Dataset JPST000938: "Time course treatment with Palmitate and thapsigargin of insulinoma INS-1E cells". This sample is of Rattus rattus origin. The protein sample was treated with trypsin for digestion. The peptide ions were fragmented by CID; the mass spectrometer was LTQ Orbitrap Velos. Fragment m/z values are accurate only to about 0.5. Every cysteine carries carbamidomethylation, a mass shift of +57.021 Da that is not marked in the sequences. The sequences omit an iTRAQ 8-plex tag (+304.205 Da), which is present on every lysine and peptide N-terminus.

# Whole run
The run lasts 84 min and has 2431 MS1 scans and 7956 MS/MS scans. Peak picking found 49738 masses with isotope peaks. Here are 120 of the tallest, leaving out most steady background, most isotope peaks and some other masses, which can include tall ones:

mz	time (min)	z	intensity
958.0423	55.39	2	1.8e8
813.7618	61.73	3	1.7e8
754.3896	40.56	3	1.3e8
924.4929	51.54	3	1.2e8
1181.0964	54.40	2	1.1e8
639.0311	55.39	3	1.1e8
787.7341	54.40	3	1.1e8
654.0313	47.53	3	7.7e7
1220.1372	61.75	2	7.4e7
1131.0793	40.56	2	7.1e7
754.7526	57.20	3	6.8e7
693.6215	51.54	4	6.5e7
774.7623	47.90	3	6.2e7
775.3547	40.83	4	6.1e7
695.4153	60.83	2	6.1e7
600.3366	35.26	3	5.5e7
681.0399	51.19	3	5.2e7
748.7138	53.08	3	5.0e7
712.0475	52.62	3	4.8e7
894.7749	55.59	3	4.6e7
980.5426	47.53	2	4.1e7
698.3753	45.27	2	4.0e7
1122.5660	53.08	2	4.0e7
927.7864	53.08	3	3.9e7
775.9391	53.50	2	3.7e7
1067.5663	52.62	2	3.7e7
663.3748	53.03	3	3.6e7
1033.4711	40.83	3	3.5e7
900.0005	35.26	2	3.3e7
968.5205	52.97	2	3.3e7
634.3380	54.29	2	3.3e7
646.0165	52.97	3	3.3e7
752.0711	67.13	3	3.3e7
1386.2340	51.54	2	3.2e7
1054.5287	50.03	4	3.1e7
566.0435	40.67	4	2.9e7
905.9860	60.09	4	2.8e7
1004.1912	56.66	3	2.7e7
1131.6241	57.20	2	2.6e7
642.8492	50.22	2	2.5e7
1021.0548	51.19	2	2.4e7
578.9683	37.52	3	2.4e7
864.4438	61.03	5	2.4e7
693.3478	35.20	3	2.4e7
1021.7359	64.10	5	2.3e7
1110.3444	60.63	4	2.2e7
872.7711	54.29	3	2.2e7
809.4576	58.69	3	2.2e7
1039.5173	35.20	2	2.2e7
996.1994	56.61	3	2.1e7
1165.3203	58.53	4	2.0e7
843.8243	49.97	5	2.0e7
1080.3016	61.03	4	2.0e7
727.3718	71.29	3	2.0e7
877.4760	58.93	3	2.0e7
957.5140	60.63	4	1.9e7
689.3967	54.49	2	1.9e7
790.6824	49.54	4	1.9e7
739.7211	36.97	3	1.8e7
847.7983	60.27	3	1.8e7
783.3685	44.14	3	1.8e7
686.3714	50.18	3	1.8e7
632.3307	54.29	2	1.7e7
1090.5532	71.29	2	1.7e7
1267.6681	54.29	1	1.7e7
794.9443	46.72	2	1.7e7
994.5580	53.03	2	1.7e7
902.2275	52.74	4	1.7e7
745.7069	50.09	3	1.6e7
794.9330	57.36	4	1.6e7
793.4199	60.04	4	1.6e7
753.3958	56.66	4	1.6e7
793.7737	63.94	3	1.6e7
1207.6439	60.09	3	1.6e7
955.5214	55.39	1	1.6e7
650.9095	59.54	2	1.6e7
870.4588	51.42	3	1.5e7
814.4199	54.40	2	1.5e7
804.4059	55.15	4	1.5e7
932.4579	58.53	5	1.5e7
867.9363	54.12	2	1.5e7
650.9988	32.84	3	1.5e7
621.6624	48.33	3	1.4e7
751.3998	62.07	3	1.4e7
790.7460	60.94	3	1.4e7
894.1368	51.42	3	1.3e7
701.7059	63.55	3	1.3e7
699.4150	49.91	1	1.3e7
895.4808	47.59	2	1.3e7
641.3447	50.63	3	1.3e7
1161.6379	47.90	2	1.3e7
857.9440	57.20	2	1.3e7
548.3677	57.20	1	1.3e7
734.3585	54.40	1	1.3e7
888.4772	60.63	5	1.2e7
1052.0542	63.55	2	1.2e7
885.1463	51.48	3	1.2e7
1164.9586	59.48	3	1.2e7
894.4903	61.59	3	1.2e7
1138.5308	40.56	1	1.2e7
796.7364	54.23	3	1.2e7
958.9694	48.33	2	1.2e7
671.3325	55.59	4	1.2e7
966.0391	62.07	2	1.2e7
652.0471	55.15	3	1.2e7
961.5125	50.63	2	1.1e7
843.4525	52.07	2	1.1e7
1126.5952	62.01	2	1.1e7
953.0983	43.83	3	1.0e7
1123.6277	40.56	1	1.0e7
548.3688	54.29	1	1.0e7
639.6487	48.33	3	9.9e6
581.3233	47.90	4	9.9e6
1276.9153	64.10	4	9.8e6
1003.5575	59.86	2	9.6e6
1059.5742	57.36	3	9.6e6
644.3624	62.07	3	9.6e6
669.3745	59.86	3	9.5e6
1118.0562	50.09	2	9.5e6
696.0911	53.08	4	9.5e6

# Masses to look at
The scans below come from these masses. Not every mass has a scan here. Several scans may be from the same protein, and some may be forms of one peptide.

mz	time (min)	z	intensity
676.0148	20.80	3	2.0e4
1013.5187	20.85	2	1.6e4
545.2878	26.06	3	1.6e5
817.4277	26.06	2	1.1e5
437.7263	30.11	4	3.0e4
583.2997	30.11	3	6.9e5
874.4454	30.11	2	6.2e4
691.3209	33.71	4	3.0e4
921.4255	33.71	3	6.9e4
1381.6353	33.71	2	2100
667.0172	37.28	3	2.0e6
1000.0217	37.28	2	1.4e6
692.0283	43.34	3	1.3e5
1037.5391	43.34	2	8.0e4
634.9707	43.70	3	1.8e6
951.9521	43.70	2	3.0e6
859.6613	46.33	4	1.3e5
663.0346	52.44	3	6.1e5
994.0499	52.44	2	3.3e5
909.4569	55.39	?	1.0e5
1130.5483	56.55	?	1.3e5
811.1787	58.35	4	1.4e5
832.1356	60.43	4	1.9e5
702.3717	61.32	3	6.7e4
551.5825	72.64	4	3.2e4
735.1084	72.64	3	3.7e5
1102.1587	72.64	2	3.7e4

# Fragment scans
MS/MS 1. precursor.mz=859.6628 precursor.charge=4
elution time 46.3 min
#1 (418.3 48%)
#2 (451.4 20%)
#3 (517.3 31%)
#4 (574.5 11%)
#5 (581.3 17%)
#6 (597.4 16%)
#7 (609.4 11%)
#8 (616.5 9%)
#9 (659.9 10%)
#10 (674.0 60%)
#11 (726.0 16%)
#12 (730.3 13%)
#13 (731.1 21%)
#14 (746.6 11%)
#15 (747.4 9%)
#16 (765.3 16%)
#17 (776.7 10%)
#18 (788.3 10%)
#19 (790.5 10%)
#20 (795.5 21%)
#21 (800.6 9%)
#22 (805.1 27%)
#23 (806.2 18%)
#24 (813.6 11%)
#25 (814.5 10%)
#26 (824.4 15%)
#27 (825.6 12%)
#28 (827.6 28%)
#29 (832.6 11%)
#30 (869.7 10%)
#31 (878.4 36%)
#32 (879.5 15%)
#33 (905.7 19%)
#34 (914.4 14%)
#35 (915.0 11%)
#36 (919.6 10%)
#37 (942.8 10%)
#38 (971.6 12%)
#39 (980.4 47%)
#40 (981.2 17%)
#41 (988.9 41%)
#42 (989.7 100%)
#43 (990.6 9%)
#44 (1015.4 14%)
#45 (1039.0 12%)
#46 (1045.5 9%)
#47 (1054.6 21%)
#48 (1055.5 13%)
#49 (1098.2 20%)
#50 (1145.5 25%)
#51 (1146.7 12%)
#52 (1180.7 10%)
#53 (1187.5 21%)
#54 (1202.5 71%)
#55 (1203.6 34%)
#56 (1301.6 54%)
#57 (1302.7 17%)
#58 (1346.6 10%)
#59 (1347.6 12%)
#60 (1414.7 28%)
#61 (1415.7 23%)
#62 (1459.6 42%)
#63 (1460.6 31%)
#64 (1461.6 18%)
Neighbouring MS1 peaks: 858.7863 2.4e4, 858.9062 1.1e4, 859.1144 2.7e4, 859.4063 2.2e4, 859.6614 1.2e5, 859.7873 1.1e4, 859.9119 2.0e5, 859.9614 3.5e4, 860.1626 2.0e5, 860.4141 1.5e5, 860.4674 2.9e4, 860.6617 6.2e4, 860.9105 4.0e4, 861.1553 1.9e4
Assigned peaks:
451.4: y1
726.0: y11²⁺
776.7: y12²⁺
805.1: y13²⁺
869.7: y14²⁺
988.9: y17²⁺
1045.5: y18²⁺
765.3: b4
1054.6: b6
1346.6: b8
674.0: b8²⁺
1459.6: b9
914.4: b13²⁺
1055.5: b6 iso1
1460.6: b9 iso1
Putative IDs:
- AM[Oxidation]QNCEYELPAAEGTPNGEVGAM[Oxidation]DLK (very low)

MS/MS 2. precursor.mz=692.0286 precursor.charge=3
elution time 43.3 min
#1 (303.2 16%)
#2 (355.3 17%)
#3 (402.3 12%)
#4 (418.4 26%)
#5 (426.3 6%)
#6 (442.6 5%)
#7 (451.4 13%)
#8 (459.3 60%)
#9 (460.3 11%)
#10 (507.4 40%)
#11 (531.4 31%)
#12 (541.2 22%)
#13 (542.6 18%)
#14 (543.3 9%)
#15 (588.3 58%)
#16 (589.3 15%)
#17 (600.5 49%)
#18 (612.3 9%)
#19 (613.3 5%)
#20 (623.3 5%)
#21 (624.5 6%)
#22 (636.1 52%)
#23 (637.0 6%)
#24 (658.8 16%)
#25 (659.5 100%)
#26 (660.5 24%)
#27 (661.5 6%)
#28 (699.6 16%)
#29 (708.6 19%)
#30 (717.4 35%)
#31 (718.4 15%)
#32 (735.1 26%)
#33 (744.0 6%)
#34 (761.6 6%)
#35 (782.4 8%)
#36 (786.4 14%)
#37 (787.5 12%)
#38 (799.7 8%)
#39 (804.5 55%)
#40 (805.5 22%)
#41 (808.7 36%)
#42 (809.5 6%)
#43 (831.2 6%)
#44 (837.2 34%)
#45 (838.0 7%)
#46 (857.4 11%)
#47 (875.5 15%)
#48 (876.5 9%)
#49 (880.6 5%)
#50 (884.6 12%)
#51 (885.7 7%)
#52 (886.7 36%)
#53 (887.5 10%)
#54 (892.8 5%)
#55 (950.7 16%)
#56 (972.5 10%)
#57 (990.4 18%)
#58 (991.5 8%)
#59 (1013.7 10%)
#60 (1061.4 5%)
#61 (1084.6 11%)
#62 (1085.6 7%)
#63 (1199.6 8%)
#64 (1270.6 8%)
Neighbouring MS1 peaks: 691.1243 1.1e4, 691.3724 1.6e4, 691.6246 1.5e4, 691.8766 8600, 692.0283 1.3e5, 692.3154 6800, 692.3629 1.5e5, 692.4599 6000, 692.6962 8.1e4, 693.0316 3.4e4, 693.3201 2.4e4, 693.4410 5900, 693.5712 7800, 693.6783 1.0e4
Assigned peaks:
303.2: y2
402.3: y3
459.3: y4
588.3: y5
717.4: y6
804.5: y7
875.5: y8
990.4: y9
1061.4: y10
708.6: y13²⁺
418.4: b1
659.5: b4
884.6: b6
1013.7: b7
507.4: b7²⁺
1084.6: b8
543.3: b8²⁺
1199.6: b9
600.5: b9²⁺
1270.6: b10
636.1: b10²⁺
808.7: b13²⁺
837.2: b14²⁺
886.7: b15²⁺
950.7: b16²⁺
786.4: y7-H2O
857.4: y8-H2O
972.5: y9-H2O
699.6: y13-H2O²⁺
799.7: b13-H2O²⁺
531.4: b2 or y10²⁺
735.1: b12-H2O²⁺ or y14-H2O²⁺
460.3: y4 iso1
589.3: y5 iso1
660.5: b4 iso1
718.4: y6 iso1
805.5: y7 iso1
876.5: y8 iso1
885.7: b6 iso1
991.5: y9 iso1
1085.6: b8 iso1
Putative IDs:
- LLGAPQEADASEEGVQR (very high)

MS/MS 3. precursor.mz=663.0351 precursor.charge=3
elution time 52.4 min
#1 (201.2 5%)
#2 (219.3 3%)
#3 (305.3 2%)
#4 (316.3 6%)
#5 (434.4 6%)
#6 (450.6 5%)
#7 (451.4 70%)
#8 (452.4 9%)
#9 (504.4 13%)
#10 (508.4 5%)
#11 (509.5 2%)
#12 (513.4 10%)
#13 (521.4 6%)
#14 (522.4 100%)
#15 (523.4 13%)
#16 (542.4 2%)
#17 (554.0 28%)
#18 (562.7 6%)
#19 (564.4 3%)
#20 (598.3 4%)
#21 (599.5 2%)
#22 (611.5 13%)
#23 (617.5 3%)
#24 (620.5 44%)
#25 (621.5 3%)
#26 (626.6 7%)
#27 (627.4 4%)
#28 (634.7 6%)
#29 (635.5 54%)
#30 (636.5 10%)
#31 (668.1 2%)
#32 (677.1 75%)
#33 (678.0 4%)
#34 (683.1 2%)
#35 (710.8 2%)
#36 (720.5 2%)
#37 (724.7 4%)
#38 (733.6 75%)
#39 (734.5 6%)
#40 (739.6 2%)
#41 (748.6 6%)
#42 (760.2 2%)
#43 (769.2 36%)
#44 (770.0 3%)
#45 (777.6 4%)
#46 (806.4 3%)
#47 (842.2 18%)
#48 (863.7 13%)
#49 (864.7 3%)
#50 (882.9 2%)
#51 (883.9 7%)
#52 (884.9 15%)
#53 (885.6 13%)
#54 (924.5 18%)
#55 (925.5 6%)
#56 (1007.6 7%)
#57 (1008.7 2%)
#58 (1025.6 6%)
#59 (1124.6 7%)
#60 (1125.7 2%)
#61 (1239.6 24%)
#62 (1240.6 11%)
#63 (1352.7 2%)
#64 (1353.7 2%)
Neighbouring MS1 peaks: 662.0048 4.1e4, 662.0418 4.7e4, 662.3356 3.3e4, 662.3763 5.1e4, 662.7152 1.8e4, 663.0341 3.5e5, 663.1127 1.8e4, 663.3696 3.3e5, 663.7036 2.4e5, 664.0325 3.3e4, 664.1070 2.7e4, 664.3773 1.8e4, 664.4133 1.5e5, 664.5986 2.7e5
Assigned peaks:
451.4: y1
522.4: y2
635.5: y3
748.6: y4
863.7: y5
634.7: y9²⁺
720.5: b4
924.5: b6
1025.6: b7
513.4: b7²⁺
1124.6: b8
1239.6: b9
620.5: b9²⁺
1352.7: b10
677.1: b10²⁺
733.6: b11²⁺
769.2: b12²⁺
617.5: y3-H2O
683.1: y10-H2O²⁺
1007.6: b7-H2O
554.0: b8-H2O²⁺
611.5: b9-H2O²⁺
504.4: y2-H2O or b7-H2O²⁺
452.4: y1 iso1
523.4: y2 iso1
636.5: y3 iso1
864.7: y5 iso1
925.5: b6 iso1
1008.7: b7-H2O iso1
1125.7: b8 iso1
1240.6: b9 iso1
1353.7: b10 iso1
Putative IDs:
- EGNDGFTVDILAK (very high)

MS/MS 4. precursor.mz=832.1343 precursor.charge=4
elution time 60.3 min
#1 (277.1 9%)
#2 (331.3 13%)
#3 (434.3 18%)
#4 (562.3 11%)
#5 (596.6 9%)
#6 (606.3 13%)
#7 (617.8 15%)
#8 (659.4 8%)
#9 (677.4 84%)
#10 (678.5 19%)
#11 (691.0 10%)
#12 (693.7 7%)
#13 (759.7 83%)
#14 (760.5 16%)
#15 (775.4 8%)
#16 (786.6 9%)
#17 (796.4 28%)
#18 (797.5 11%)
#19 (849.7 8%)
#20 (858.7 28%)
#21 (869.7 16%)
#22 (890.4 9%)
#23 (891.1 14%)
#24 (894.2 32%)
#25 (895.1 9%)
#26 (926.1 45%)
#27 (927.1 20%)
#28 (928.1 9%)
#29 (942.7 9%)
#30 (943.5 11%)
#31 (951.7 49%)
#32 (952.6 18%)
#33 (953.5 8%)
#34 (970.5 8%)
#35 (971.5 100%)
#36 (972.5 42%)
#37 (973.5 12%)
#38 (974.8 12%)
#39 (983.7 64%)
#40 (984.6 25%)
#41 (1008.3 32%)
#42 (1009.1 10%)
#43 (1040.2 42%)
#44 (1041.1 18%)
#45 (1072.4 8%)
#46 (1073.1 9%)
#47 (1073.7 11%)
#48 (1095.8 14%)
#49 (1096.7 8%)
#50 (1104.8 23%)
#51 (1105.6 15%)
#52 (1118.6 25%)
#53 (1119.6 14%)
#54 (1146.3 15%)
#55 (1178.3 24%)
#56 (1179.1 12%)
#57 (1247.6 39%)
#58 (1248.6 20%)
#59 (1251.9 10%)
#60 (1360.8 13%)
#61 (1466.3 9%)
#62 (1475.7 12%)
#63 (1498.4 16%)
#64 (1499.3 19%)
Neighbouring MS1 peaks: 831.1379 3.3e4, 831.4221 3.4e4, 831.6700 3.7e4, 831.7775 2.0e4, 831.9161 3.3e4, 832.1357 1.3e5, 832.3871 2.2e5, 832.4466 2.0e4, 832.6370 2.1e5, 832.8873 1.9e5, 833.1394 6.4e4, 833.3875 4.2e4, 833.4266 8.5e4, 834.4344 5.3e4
Assigned peaks:
331.3: y2
606.3: y4
691.0: y11²⁺
759.7: y12²⁺
890.4: y14²⁺
926.1: y15²⁺
617.8: y15³⁺
983.7: y16²⁺
1040.2: y17²⁺
693.7: y17³⁺
1104.8: y18²⁺
1178.3: y19²⁺
1251.9: y20²⁺
434.3: b1
562.3: b2
677.4: b3
971.5: b5
1118.6: b6
1247.6: b7
1475.7: b9
1498.4: b22²⁺
775.4: y6-NH3
659.4: b3-H2O
796.4: a4
943.5: a5
1360.8: b20²⁺ or b8
678.5: b3 iso1
972.5: b5 iso1
1119.6: b6 iso1
1248.6: b7 iso1
Putative IDs:
- EQDFFFELDAM[Oxidation]DHLQSFIADCDRR (very high)

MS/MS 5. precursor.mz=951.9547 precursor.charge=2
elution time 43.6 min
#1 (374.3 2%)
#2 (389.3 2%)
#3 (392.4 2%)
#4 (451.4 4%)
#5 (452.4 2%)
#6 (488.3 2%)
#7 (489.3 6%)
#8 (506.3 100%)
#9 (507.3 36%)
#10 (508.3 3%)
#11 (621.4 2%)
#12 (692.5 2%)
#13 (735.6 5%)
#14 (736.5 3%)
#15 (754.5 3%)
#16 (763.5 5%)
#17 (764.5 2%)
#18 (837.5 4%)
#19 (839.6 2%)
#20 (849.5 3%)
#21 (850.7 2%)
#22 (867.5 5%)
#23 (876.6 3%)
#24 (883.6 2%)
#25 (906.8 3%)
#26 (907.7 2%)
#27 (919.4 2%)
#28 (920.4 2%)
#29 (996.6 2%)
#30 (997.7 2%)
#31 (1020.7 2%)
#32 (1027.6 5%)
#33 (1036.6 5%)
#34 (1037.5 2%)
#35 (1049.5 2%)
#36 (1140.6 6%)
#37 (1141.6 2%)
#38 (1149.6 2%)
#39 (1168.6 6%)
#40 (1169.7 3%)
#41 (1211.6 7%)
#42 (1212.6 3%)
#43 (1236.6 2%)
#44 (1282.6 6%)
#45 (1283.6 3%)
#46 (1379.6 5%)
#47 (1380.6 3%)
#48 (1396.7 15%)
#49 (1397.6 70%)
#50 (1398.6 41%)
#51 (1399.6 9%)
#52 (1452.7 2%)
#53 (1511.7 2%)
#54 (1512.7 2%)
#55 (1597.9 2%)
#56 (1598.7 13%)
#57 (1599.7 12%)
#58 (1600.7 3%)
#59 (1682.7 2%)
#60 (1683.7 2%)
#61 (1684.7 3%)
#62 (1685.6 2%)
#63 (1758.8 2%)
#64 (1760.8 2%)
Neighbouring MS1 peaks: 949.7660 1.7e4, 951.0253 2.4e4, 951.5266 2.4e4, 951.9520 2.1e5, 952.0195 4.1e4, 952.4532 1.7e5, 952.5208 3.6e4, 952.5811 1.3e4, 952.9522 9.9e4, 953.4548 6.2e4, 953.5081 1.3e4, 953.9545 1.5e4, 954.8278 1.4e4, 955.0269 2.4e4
Assigned peaks:
506.3: y4
621.4: y5
763.5: y7
876.6: y8
1036.6: y9
1149.6: y10
1396.7: y12
1511.7: y13
392.4: b1
754.5: b4
867.5: b5
1027.6: b6
1140.6: b7
1211.6: b8
1282.6: b9
1397.6: b10
488.3: y4-H2O
849.5: b5-H2O
764.5: y7 iso1
1037.5: y9 iso1
1141.6: b7 iso1
1212.6: b8 iso1
1283.6: b9 iso1
1398.6: b10 iso1
1512.7: y13 iso1
Putative IDs:
- SDCSLCLAADPAYR (very high)

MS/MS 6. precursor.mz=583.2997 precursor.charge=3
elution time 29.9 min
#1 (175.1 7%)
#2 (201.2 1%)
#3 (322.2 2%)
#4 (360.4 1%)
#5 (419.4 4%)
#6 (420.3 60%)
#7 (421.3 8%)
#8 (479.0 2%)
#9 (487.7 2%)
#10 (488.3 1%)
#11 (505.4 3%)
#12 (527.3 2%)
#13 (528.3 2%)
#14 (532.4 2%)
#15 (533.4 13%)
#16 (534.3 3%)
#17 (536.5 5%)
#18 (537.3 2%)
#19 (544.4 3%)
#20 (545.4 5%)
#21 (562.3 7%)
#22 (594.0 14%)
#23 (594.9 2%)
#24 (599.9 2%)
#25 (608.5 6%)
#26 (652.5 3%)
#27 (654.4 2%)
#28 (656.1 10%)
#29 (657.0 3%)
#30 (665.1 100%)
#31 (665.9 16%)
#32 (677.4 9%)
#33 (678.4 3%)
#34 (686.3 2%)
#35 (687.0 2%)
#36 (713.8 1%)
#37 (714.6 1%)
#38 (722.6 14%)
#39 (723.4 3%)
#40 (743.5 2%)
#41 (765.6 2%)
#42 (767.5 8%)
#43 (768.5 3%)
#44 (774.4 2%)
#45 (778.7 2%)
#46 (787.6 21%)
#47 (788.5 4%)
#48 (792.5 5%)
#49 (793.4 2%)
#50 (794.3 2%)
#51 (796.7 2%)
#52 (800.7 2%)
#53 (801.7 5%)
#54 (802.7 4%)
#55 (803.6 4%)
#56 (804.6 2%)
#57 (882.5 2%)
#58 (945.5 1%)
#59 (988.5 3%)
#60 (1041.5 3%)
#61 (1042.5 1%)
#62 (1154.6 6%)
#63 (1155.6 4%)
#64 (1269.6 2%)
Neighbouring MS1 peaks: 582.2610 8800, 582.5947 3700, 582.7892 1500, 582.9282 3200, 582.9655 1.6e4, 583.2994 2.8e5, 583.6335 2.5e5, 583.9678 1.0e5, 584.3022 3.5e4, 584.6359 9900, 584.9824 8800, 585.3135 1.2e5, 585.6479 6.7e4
Assigned peaks:
175.1: y1
562.3: y5
677.4: y6
792.5: y7
608.5: y11²⁺
665.1: y12²⁺
420.3: b1
533.4: b2
743.5: b4
800.7: b5
479.0: b6²⁺
536.5: b7²⁺
594.0: b8²⁺
787.6: b12²⁺
545.4: y5-NH3
656.1: y12-H2O²⁺
421.3: b1 iso1
534.3: b2 iso1
678.4: y6 iso1
793.4: y7 iso1
Putative IDs:
- DLPLGRDN[Deamidated]GQSDR (very high)

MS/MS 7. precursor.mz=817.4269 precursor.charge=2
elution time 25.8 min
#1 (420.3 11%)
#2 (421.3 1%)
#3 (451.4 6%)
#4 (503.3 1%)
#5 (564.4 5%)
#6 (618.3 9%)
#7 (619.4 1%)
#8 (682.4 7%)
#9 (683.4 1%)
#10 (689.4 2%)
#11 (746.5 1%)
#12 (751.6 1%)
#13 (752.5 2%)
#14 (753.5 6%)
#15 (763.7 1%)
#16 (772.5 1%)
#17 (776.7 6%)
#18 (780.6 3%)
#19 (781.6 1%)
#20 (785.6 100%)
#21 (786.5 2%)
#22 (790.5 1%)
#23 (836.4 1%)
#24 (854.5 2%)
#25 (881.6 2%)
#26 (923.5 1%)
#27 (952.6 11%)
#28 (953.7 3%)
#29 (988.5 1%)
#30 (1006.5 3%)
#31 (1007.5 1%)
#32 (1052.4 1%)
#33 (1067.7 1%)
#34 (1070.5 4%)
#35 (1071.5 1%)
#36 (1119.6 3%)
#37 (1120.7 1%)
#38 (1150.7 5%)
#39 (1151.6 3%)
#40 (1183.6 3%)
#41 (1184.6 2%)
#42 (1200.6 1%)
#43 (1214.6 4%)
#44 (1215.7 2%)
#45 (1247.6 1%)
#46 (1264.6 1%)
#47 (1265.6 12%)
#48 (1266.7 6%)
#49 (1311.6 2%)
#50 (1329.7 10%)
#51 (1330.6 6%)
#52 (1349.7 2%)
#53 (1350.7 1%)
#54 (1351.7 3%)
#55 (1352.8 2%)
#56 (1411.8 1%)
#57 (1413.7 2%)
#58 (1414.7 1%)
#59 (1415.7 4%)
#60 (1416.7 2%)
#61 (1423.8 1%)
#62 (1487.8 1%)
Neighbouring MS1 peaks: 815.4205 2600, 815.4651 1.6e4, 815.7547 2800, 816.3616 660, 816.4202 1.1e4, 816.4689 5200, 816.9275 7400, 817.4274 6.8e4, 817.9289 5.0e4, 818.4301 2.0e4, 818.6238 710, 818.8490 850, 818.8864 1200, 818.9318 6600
Assigned peaks:
451.4: y1
564.4: y2
780.6: y4
881.6: y5
952.6: y6
1214.6: y8
420.3: b1
682.4: b3
753.5: b4
854.5: b5
1070.5: b7
1183.6: b8
421.3: b1 iso1
683.4: b3 iso1
781.6: y4 iso1
953.7: y6 iso1
1071.5: b7 iso1
1184.6: b8 iso1
1215.7: y8 iso1
Putative IDs:
- DM[Oxidation]DATSELK (very high)

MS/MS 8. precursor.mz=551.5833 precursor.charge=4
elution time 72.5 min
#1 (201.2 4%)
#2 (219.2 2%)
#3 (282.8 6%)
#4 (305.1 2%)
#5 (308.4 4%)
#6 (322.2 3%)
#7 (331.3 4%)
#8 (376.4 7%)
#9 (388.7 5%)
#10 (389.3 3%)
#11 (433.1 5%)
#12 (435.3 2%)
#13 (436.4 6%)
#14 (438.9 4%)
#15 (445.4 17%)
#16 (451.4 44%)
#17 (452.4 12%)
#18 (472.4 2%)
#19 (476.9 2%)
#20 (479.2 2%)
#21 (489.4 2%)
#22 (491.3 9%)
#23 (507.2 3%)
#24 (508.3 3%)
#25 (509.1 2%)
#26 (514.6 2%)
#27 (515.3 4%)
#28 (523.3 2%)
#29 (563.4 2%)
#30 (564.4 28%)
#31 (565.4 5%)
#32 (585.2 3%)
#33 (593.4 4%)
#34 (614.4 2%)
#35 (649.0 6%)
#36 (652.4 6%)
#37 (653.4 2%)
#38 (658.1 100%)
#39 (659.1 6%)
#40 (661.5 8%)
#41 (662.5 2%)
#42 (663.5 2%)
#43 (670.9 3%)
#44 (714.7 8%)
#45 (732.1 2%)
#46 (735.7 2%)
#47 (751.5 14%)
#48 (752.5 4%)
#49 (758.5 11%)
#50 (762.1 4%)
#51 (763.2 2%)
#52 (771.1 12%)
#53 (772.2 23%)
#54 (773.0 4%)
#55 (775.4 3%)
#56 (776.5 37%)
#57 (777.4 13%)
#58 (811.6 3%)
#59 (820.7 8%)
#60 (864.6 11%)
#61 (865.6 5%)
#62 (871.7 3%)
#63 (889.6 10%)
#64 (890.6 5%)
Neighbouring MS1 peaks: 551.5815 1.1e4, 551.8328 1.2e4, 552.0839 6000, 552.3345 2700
Assigned peaks:
451.4: y1
564.4: y2
663.5: y3
658.1: y9²⁺
714.7: y10²⁺
772.2: y11²⁺
376.4: b1
491.3: b2
661.5: b4
776.5: b5
889.6: b6
445.4: b6²⁺
670.9: b10²⁺
771.1: b12²⁺
758.5: b5-H2O
452.4: y1 iso1
565.4: y2 iso1
662.5: b4 iso1
777.4: b5 iso1
890.6: b6 iso1
Putative IDs:
- ADGLDIPQLLEAVLK (very high)

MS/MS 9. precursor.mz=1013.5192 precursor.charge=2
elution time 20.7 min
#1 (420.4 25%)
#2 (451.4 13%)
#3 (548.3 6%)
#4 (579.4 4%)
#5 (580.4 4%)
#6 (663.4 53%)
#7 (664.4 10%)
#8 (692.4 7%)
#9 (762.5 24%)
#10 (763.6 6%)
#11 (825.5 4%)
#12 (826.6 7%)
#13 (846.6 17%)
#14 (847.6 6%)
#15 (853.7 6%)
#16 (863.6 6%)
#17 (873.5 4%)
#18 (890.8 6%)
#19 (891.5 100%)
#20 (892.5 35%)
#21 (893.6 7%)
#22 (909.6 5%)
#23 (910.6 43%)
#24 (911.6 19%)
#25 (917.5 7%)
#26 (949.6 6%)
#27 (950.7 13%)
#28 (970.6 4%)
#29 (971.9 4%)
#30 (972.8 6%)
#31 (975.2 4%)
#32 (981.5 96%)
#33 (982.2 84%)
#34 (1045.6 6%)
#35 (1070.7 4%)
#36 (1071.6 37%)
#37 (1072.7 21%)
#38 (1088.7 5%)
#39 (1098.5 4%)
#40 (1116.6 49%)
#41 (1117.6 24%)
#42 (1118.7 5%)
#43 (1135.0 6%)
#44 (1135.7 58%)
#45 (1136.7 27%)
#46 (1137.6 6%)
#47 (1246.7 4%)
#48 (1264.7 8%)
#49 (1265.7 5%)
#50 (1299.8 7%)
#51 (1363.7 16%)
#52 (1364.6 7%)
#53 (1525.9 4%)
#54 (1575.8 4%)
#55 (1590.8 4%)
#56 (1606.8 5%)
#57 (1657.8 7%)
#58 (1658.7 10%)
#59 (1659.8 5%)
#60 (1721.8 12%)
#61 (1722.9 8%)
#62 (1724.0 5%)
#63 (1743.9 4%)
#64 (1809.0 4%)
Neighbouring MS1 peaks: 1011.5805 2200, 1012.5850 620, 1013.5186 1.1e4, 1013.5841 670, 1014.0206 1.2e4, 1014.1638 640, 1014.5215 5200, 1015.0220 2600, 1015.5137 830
Assigned peaks:
451.4: y1
579.4: y3
910.6: y6
981.5: y7
1135.7: y9
1264.7: y10
1363.7: y11
1606.8: y13
420.4: b1
548.3: b2
663.4: b3
762.5: b4
891.5: b5
1045.6: b7
1116.6: b8
1575.8: b13
1246.7: y10-H2O
873.5: b5-H2O
970.6: b6-H2O
1098.5: b8-H2O
863.6: a5
664.4: b3 iso1
763.6: b4 iso1
892.5: b5 iso1
911.6: y6 iso1
1136.7: y9 iso1
1265.7: y10 iso1
1364.6: y11 iso1
Putative IDs:
- DQDVEPGAPSM[Oxidation]GAK (very high)

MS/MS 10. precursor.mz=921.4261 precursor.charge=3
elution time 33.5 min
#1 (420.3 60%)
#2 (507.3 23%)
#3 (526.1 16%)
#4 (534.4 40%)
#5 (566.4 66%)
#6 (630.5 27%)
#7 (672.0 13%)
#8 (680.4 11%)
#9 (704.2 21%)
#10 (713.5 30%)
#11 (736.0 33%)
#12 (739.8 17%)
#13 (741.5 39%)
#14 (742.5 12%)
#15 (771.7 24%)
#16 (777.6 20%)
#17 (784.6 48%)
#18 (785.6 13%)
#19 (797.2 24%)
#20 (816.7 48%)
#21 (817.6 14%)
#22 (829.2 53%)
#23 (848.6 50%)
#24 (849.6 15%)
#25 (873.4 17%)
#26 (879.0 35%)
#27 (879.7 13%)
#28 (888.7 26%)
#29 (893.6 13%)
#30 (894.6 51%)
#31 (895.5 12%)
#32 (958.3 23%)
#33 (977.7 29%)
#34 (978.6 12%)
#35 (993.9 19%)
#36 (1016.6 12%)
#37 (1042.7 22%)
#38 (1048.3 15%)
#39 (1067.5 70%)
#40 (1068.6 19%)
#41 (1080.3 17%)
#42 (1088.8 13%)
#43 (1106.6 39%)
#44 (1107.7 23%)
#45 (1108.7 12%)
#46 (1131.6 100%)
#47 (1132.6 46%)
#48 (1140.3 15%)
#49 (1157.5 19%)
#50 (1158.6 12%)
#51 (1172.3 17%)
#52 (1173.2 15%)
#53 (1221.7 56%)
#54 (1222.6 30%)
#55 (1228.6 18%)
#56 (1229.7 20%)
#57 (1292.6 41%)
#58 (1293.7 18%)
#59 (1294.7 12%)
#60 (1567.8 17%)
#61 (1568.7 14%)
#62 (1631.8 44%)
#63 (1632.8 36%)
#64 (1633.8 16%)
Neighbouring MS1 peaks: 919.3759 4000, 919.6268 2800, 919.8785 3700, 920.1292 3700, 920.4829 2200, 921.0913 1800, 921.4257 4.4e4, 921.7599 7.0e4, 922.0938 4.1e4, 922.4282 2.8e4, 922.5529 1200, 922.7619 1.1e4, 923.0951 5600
Assigned peaks:
630.5: y5
777.6: y6
848.6: y7
977.7: y8
1106.6: y9
1221.7: y10
1292.6: y11
1631.8: y14
816.7: y14²⁺
1080.3: y18²⁺
1172.3: y20²⁺
420.3: b1
507.3: b2
741.5: b4
1016.6: b6
1131.6: b7
566.4: b7²⁺
1228.6: b8
672.0: b9²⁺
736.0: b10²⁺
771.7: b11²⁺
829.2: b12²⁺
893.6: b13²⁺
958.3: b14²⁺
993.9: b15²⁺
713.5: a4
742.5: b4 iso1
849.6: y7 iso1
978.6: y8 iso1
1107.7: y9 iso1
1132.6: b7 iso1
1222.6: y10 iso1
1293.7: y11 iso1
1632.8: y14 iso1
Putative IDs:
- DSPHM[Oxidation]QDPNQADEEAM[Oxidation]TQIIR (very high)

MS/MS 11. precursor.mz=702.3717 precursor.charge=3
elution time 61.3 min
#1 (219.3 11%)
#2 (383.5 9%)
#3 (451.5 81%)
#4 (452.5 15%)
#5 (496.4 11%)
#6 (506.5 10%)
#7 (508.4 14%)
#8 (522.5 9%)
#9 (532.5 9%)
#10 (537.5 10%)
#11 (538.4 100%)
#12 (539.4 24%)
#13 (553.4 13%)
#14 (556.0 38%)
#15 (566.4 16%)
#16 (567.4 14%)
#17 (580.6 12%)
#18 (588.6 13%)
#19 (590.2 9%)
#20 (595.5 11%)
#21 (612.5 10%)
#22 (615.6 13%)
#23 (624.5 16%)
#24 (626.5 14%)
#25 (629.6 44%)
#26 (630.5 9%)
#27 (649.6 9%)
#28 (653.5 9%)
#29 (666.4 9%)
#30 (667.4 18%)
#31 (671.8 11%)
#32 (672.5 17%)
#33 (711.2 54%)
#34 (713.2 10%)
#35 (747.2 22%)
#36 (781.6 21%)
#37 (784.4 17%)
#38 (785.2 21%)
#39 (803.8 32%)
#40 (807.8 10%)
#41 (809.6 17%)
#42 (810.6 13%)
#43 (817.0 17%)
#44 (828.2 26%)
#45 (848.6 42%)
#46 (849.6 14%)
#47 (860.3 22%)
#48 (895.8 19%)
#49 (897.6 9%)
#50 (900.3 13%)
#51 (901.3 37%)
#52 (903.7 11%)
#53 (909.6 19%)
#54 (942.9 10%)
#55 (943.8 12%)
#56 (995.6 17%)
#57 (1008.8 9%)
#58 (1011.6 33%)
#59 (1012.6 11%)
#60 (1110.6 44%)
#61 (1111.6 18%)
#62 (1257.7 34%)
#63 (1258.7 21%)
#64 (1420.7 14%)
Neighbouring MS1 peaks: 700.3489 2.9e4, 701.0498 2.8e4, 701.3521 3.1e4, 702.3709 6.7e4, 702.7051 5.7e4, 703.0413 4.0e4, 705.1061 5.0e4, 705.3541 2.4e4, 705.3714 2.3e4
Assigned peaks:
451.5: y1
538.4: y2
848.6: y4
995.6: y5
809.6: b4
1011.6: b6
506.5: b6²⁺
1110.6: b7
556.0: b7²⁺
1257.7: b8
629.6: b8²⁺
1420.7: b9
711.2: b9²⁺
784.4: b10²⁺
828.2: b11²⁺
781.6: a4
452.5: y1 iso1
849.6: y4 iso1
1012.6: b6 iso1
1111.6: b7 iso1
1258.7: b8 iso1
Putative IDs:
- DFELSDVFYFSK (very high)

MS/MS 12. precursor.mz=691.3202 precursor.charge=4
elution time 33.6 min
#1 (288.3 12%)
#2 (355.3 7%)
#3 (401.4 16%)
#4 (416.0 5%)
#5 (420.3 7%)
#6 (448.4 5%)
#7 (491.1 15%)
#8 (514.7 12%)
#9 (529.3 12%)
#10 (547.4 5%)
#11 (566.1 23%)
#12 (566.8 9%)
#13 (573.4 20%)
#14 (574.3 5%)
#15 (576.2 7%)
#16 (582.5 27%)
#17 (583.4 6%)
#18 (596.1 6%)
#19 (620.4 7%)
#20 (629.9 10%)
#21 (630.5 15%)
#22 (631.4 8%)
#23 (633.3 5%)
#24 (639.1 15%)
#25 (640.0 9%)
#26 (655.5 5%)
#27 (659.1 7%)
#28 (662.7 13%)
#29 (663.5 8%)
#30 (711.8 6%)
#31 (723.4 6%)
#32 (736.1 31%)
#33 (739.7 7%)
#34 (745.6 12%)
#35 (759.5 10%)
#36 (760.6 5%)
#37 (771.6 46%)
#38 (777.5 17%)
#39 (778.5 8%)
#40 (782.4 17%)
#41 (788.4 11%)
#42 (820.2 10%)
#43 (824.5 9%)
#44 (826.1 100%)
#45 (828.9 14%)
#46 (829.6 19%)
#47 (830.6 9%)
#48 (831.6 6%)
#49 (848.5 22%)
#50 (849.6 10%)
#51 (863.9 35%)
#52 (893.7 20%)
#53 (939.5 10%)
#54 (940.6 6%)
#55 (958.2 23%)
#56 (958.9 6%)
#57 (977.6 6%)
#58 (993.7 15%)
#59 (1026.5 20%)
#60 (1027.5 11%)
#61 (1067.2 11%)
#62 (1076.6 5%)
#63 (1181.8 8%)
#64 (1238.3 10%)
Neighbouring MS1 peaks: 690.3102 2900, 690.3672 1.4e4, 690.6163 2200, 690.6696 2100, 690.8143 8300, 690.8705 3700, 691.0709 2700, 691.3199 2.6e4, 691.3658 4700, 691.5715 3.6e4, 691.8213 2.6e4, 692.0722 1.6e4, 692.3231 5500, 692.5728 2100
Same neutral mass as scan 10, at another charge and at about the same time. The peaks in common include scan 10's b12²⁺, b13²⁺, b14²⁺, b15²⁺, y5, y6, y7 and y8.
Assigned peaks:
288.3: y2
401.4: y3
529.3: y4
630.5: y5
777.5: y6
848.5: y7
977.6: y8
420.3: b1
736.1: b10²⁺
771.6: b11²⁺
828.9: b12²⁺
893.7: b13²⁺
958.2: b14²⁺
993.7: b15²⁺
1067.2: b16²⁺
1181.8: b18²⁺
1238.3: b19²⁺
723.4: b4-H2O
631.4: y5 iso1
778.5: y6 iso1
849.6: y7 iso1
Putative IDs:
- DSPHM[Oxidation]QDPNQADEEAM[Oxidation]TQIIR (very high)

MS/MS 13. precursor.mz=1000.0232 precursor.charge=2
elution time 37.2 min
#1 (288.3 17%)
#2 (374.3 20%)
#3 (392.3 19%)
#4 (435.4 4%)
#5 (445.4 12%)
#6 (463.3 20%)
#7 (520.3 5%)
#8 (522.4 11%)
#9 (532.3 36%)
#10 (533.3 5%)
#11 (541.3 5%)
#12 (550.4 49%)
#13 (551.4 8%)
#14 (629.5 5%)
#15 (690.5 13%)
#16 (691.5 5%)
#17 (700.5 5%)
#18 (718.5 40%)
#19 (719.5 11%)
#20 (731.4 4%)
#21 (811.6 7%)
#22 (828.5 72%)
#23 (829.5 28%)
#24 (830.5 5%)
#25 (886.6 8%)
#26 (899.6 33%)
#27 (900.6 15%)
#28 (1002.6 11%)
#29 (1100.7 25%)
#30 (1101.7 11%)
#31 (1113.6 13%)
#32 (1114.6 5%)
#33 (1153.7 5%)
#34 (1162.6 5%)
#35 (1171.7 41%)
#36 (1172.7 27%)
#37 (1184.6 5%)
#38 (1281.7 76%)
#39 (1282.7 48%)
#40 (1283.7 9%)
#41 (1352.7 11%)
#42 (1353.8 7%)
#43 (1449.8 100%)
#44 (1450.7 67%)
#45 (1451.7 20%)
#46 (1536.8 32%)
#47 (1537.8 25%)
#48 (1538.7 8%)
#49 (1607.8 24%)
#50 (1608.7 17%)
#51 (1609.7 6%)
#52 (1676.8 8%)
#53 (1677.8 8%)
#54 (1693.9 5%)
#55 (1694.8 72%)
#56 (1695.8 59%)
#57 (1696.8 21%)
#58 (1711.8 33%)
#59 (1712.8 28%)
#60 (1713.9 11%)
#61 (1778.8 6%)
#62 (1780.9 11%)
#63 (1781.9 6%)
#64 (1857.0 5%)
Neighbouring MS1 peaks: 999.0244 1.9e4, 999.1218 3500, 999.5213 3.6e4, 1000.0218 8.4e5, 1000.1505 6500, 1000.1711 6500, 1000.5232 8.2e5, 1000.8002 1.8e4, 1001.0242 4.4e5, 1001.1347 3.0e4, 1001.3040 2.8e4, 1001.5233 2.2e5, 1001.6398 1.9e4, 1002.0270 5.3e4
Assigned peaks:
288.3: y2
532.3: y4
731.4: y6
828.5: y7
899.6: y8
1113.6: y10
1184.6: y11
1281.7: y12
1352.7: y13
1449.8: y14
1536.8: y15
1607.8: y16
392.3: b1
463.3: b2
550.4: b3
718.5: b5
886.6: b7
1100.7: b9
1171.7: b10
1711.8: b15
811.6: y7-NH3
445.4: b2-H2O
629.5: b4-H2O
700.5: b5-H2O
1153.7: b10-H2O
1693.9: b15-H2O
435.4: a2
522.4: a3
690.5: a5
551.4: b3 iso1
719.5: b5 iso1
829.5: y7 iso1
900.6: y8 iso1
1101.7: b9 iso1
1114.6: y10 iso1
1172.7: b10 iso1
1282.7: y12 iso1
1353.8: y13 iso1
1450.7: y14 iso1
1537.8: y15 iso1
1608.7: y16 iso1
1712.8: b15 iso1
Putative IDs:
- SASPAPADVAPAQEDLR (very high)

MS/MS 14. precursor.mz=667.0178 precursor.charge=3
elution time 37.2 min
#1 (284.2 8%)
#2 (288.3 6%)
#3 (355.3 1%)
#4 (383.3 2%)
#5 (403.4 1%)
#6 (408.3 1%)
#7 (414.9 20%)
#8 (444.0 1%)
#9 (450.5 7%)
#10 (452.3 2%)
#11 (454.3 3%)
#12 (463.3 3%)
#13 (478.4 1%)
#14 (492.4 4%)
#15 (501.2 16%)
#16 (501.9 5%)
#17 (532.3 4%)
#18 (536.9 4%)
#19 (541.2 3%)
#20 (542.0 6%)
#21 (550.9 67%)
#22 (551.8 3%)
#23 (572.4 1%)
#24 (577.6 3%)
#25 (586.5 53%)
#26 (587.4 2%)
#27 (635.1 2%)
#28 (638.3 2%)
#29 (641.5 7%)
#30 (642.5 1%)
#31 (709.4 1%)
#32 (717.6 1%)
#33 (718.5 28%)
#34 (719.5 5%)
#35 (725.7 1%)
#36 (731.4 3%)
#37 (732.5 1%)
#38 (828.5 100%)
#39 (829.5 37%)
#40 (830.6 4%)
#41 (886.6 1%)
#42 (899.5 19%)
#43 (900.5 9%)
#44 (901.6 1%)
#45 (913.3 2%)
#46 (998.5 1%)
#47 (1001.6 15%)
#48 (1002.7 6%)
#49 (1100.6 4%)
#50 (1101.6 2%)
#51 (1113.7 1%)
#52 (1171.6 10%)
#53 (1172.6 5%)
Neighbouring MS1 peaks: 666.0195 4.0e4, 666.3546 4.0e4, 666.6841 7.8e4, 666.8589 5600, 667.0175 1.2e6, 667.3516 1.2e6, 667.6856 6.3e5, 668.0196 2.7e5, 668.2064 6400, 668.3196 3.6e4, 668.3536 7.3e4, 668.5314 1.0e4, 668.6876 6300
Same neutral mass as scan 13, at another charge and at about the same time. Shared peaks include scan 13's b7, b9, b10, y2, y6, y7, y8 and y10.
Assigned peaks:
288.3: y2
731.4: y6
828.5: y7
414.9: y7²⁺
899.5: y8
450.5: y8²⁺
1113.7: y10
641.5: y12²⁺
463.3: b2
718.5: b5
886.6: b7
1001.6: b8
501.2: b8²⁺
1100.6: b9
550.9: b9²⁺
1171.6: b10
586.5: b10²⁺
492.4: b8-H2O²⁺
542.0: b9-H2O²⁺
577.6: b10-H2O²⁺
719.5: b5 iso1
732.5: y6 iso1
829.5: y7 iso1
900.5: y8 iso1
1002.7: b8 iso1
1101.6: b9 iso1
1172.6: b10 iso1
Putative IDs:
- SASPAPADVAPAQEDLR (very high)

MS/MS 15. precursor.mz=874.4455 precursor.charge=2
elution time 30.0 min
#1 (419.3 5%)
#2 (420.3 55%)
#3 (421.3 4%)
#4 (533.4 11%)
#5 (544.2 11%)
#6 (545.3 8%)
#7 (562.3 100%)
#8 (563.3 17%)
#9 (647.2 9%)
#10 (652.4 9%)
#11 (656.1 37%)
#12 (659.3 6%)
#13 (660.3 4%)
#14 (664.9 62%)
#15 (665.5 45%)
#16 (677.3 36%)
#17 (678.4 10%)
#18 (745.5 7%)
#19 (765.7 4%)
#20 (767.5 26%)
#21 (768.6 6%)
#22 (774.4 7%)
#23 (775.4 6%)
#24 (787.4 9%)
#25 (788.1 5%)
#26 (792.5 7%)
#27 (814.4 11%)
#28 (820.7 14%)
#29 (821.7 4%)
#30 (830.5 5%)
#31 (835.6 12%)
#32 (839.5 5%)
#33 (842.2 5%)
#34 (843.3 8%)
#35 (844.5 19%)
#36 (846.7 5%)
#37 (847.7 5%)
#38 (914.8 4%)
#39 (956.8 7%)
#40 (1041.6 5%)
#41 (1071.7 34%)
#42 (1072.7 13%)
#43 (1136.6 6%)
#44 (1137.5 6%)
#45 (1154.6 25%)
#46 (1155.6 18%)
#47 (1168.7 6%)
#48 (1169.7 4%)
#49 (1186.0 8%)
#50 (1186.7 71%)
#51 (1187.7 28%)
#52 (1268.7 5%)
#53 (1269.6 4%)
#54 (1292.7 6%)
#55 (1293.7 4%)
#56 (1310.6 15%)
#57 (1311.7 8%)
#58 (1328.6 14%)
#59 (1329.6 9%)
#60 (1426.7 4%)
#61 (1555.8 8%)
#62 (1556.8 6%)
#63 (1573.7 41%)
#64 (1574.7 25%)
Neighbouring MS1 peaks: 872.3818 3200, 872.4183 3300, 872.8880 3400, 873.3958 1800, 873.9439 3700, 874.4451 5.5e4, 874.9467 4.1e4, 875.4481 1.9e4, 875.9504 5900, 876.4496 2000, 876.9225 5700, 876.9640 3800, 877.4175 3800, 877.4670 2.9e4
The same neutral mass as scan 6, in a different charge state and at about the same time. Recurring here: scan 6's b1, b2, b12²⁺, y5, y6, y7 and y12²⁺.
Assigned peaks:
562.3: y5
677.3: y6
792.5: y7
1328.6: y12
664.9: y12²⁺
420.3: b1
533.4: b2
1071.7: b7
1186.7: b8
1573.7: b12
787.4: b12²⁺
544.2: y5-H2O
659.3: y6-H2O
774.4: y7-H2O
1310.6: y12-H2O
656.1: y12-H2O²⁺
1168.7: b8-H2O
1555.8: b12-H2O
421.3: b1 iso1
563.3: y5 iso1
678.4: y6 iso1
1072.7: b7 iso1
1187.7: b8 iso1
1329.6: y12 iso1
1574.7: b12 iso1
Putative IDs:
- DLPLGRDN[Deamidated]GQSDR (very high)

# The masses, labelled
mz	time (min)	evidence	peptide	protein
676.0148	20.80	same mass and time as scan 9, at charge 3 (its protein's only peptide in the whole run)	DQDVEPGAPSM[Oxidation]GAK	Eprs1 (rests on one peptide)
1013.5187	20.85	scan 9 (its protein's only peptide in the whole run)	DQDVEPGAPSM[Oxidation]GAK	Eprs1 (rests on one peptide)
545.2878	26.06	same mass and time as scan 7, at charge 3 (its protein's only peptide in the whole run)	DM[Oxidation]DATSELK	Mmgt1 (rests on one peptide)
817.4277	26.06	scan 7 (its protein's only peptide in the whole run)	DM[Oxidation]DATSELK	Mmgt1 (rests on one peptide)
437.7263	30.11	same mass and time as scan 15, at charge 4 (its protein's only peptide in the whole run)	DLPLGRDN[Deamidated]GQSDR	Crmp1 (rests on one peptide)
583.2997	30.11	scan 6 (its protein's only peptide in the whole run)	DLPLGRDN[Deamidated]GQSDR	Crmp1 (rests on one peptide)
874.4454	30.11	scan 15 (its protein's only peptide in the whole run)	DLPLGRDN[Deamidated]GQSDR	Crmp1 (rests on one peptide)
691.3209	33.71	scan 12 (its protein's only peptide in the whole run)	DSPHM[Oxidation]QDPNQADEEAM[Oxidation]TQIIR	Nfya (rests on one peptide)
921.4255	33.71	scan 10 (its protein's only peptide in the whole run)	DSPHM[Oxidation]QDPNQADEEAM[Oxidation]TQIIR	Nfya (rests on one peptide)
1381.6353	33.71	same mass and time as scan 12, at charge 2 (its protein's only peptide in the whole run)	DSPHM[Oxidation]QDPNQADEEAM[Oxidation]TQIIR	Nfya (rests on one peptide)
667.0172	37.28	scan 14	SASPAPADVAPAQEDLR	G3bp1
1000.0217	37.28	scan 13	SASPAPADVAPAQEDLR	G3bp1
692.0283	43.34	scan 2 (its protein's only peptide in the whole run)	LLGAPQEADASEEGVQR	Cst3 (rests on one peptide)
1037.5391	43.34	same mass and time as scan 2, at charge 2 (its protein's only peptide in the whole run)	LLGAPQEADASEEGVQR	Cst3 (rests on one peptide)
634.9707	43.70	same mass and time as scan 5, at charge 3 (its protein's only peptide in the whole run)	SDCSLCLAADPAYR	Plxnb2 (rests on one peptide)
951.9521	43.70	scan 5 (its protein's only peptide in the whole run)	SDCSLCLAADPAYR	Plxnb2 (rests on one peptide)
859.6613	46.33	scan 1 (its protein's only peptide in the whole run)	AM[Oxidation]QNCEYELPAAEGTPNGEVGAM[Oxidation]DLK (only a guess)	Golga1, if the peptide is right (rests on one peptide)
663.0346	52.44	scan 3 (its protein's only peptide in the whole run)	EGNDGFTVDILAK	Bod1l1 (rests on one peptide)
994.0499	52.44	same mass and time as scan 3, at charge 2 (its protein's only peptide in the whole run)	EGNDGFTVDILAK	Bod1l1 (rests on one peptide)
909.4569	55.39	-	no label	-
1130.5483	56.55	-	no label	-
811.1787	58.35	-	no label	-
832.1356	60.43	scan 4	EQDFFFELDAM[Oxidation]DHLQSFIADCDRR	Luc7l2
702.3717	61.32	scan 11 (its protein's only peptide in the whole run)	DFELSDVFYFSK	Gpat3 (rests on one peptide)
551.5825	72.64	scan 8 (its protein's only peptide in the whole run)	ADGLDIPQLLEAVLK	Fucose mutarotase (A6HXF9) (rests on one peptide)
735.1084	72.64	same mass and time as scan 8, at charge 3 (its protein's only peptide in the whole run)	ADGLDIPQLLEAVLK	Fucose mutarotase (A6HXF9) (rests on one peptide)
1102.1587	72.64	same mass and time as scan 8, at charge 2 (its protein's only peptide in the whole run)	ADGLDIPQLLEAVLK	Fucose mutarotase (A6HXF9) (rests on one peptide)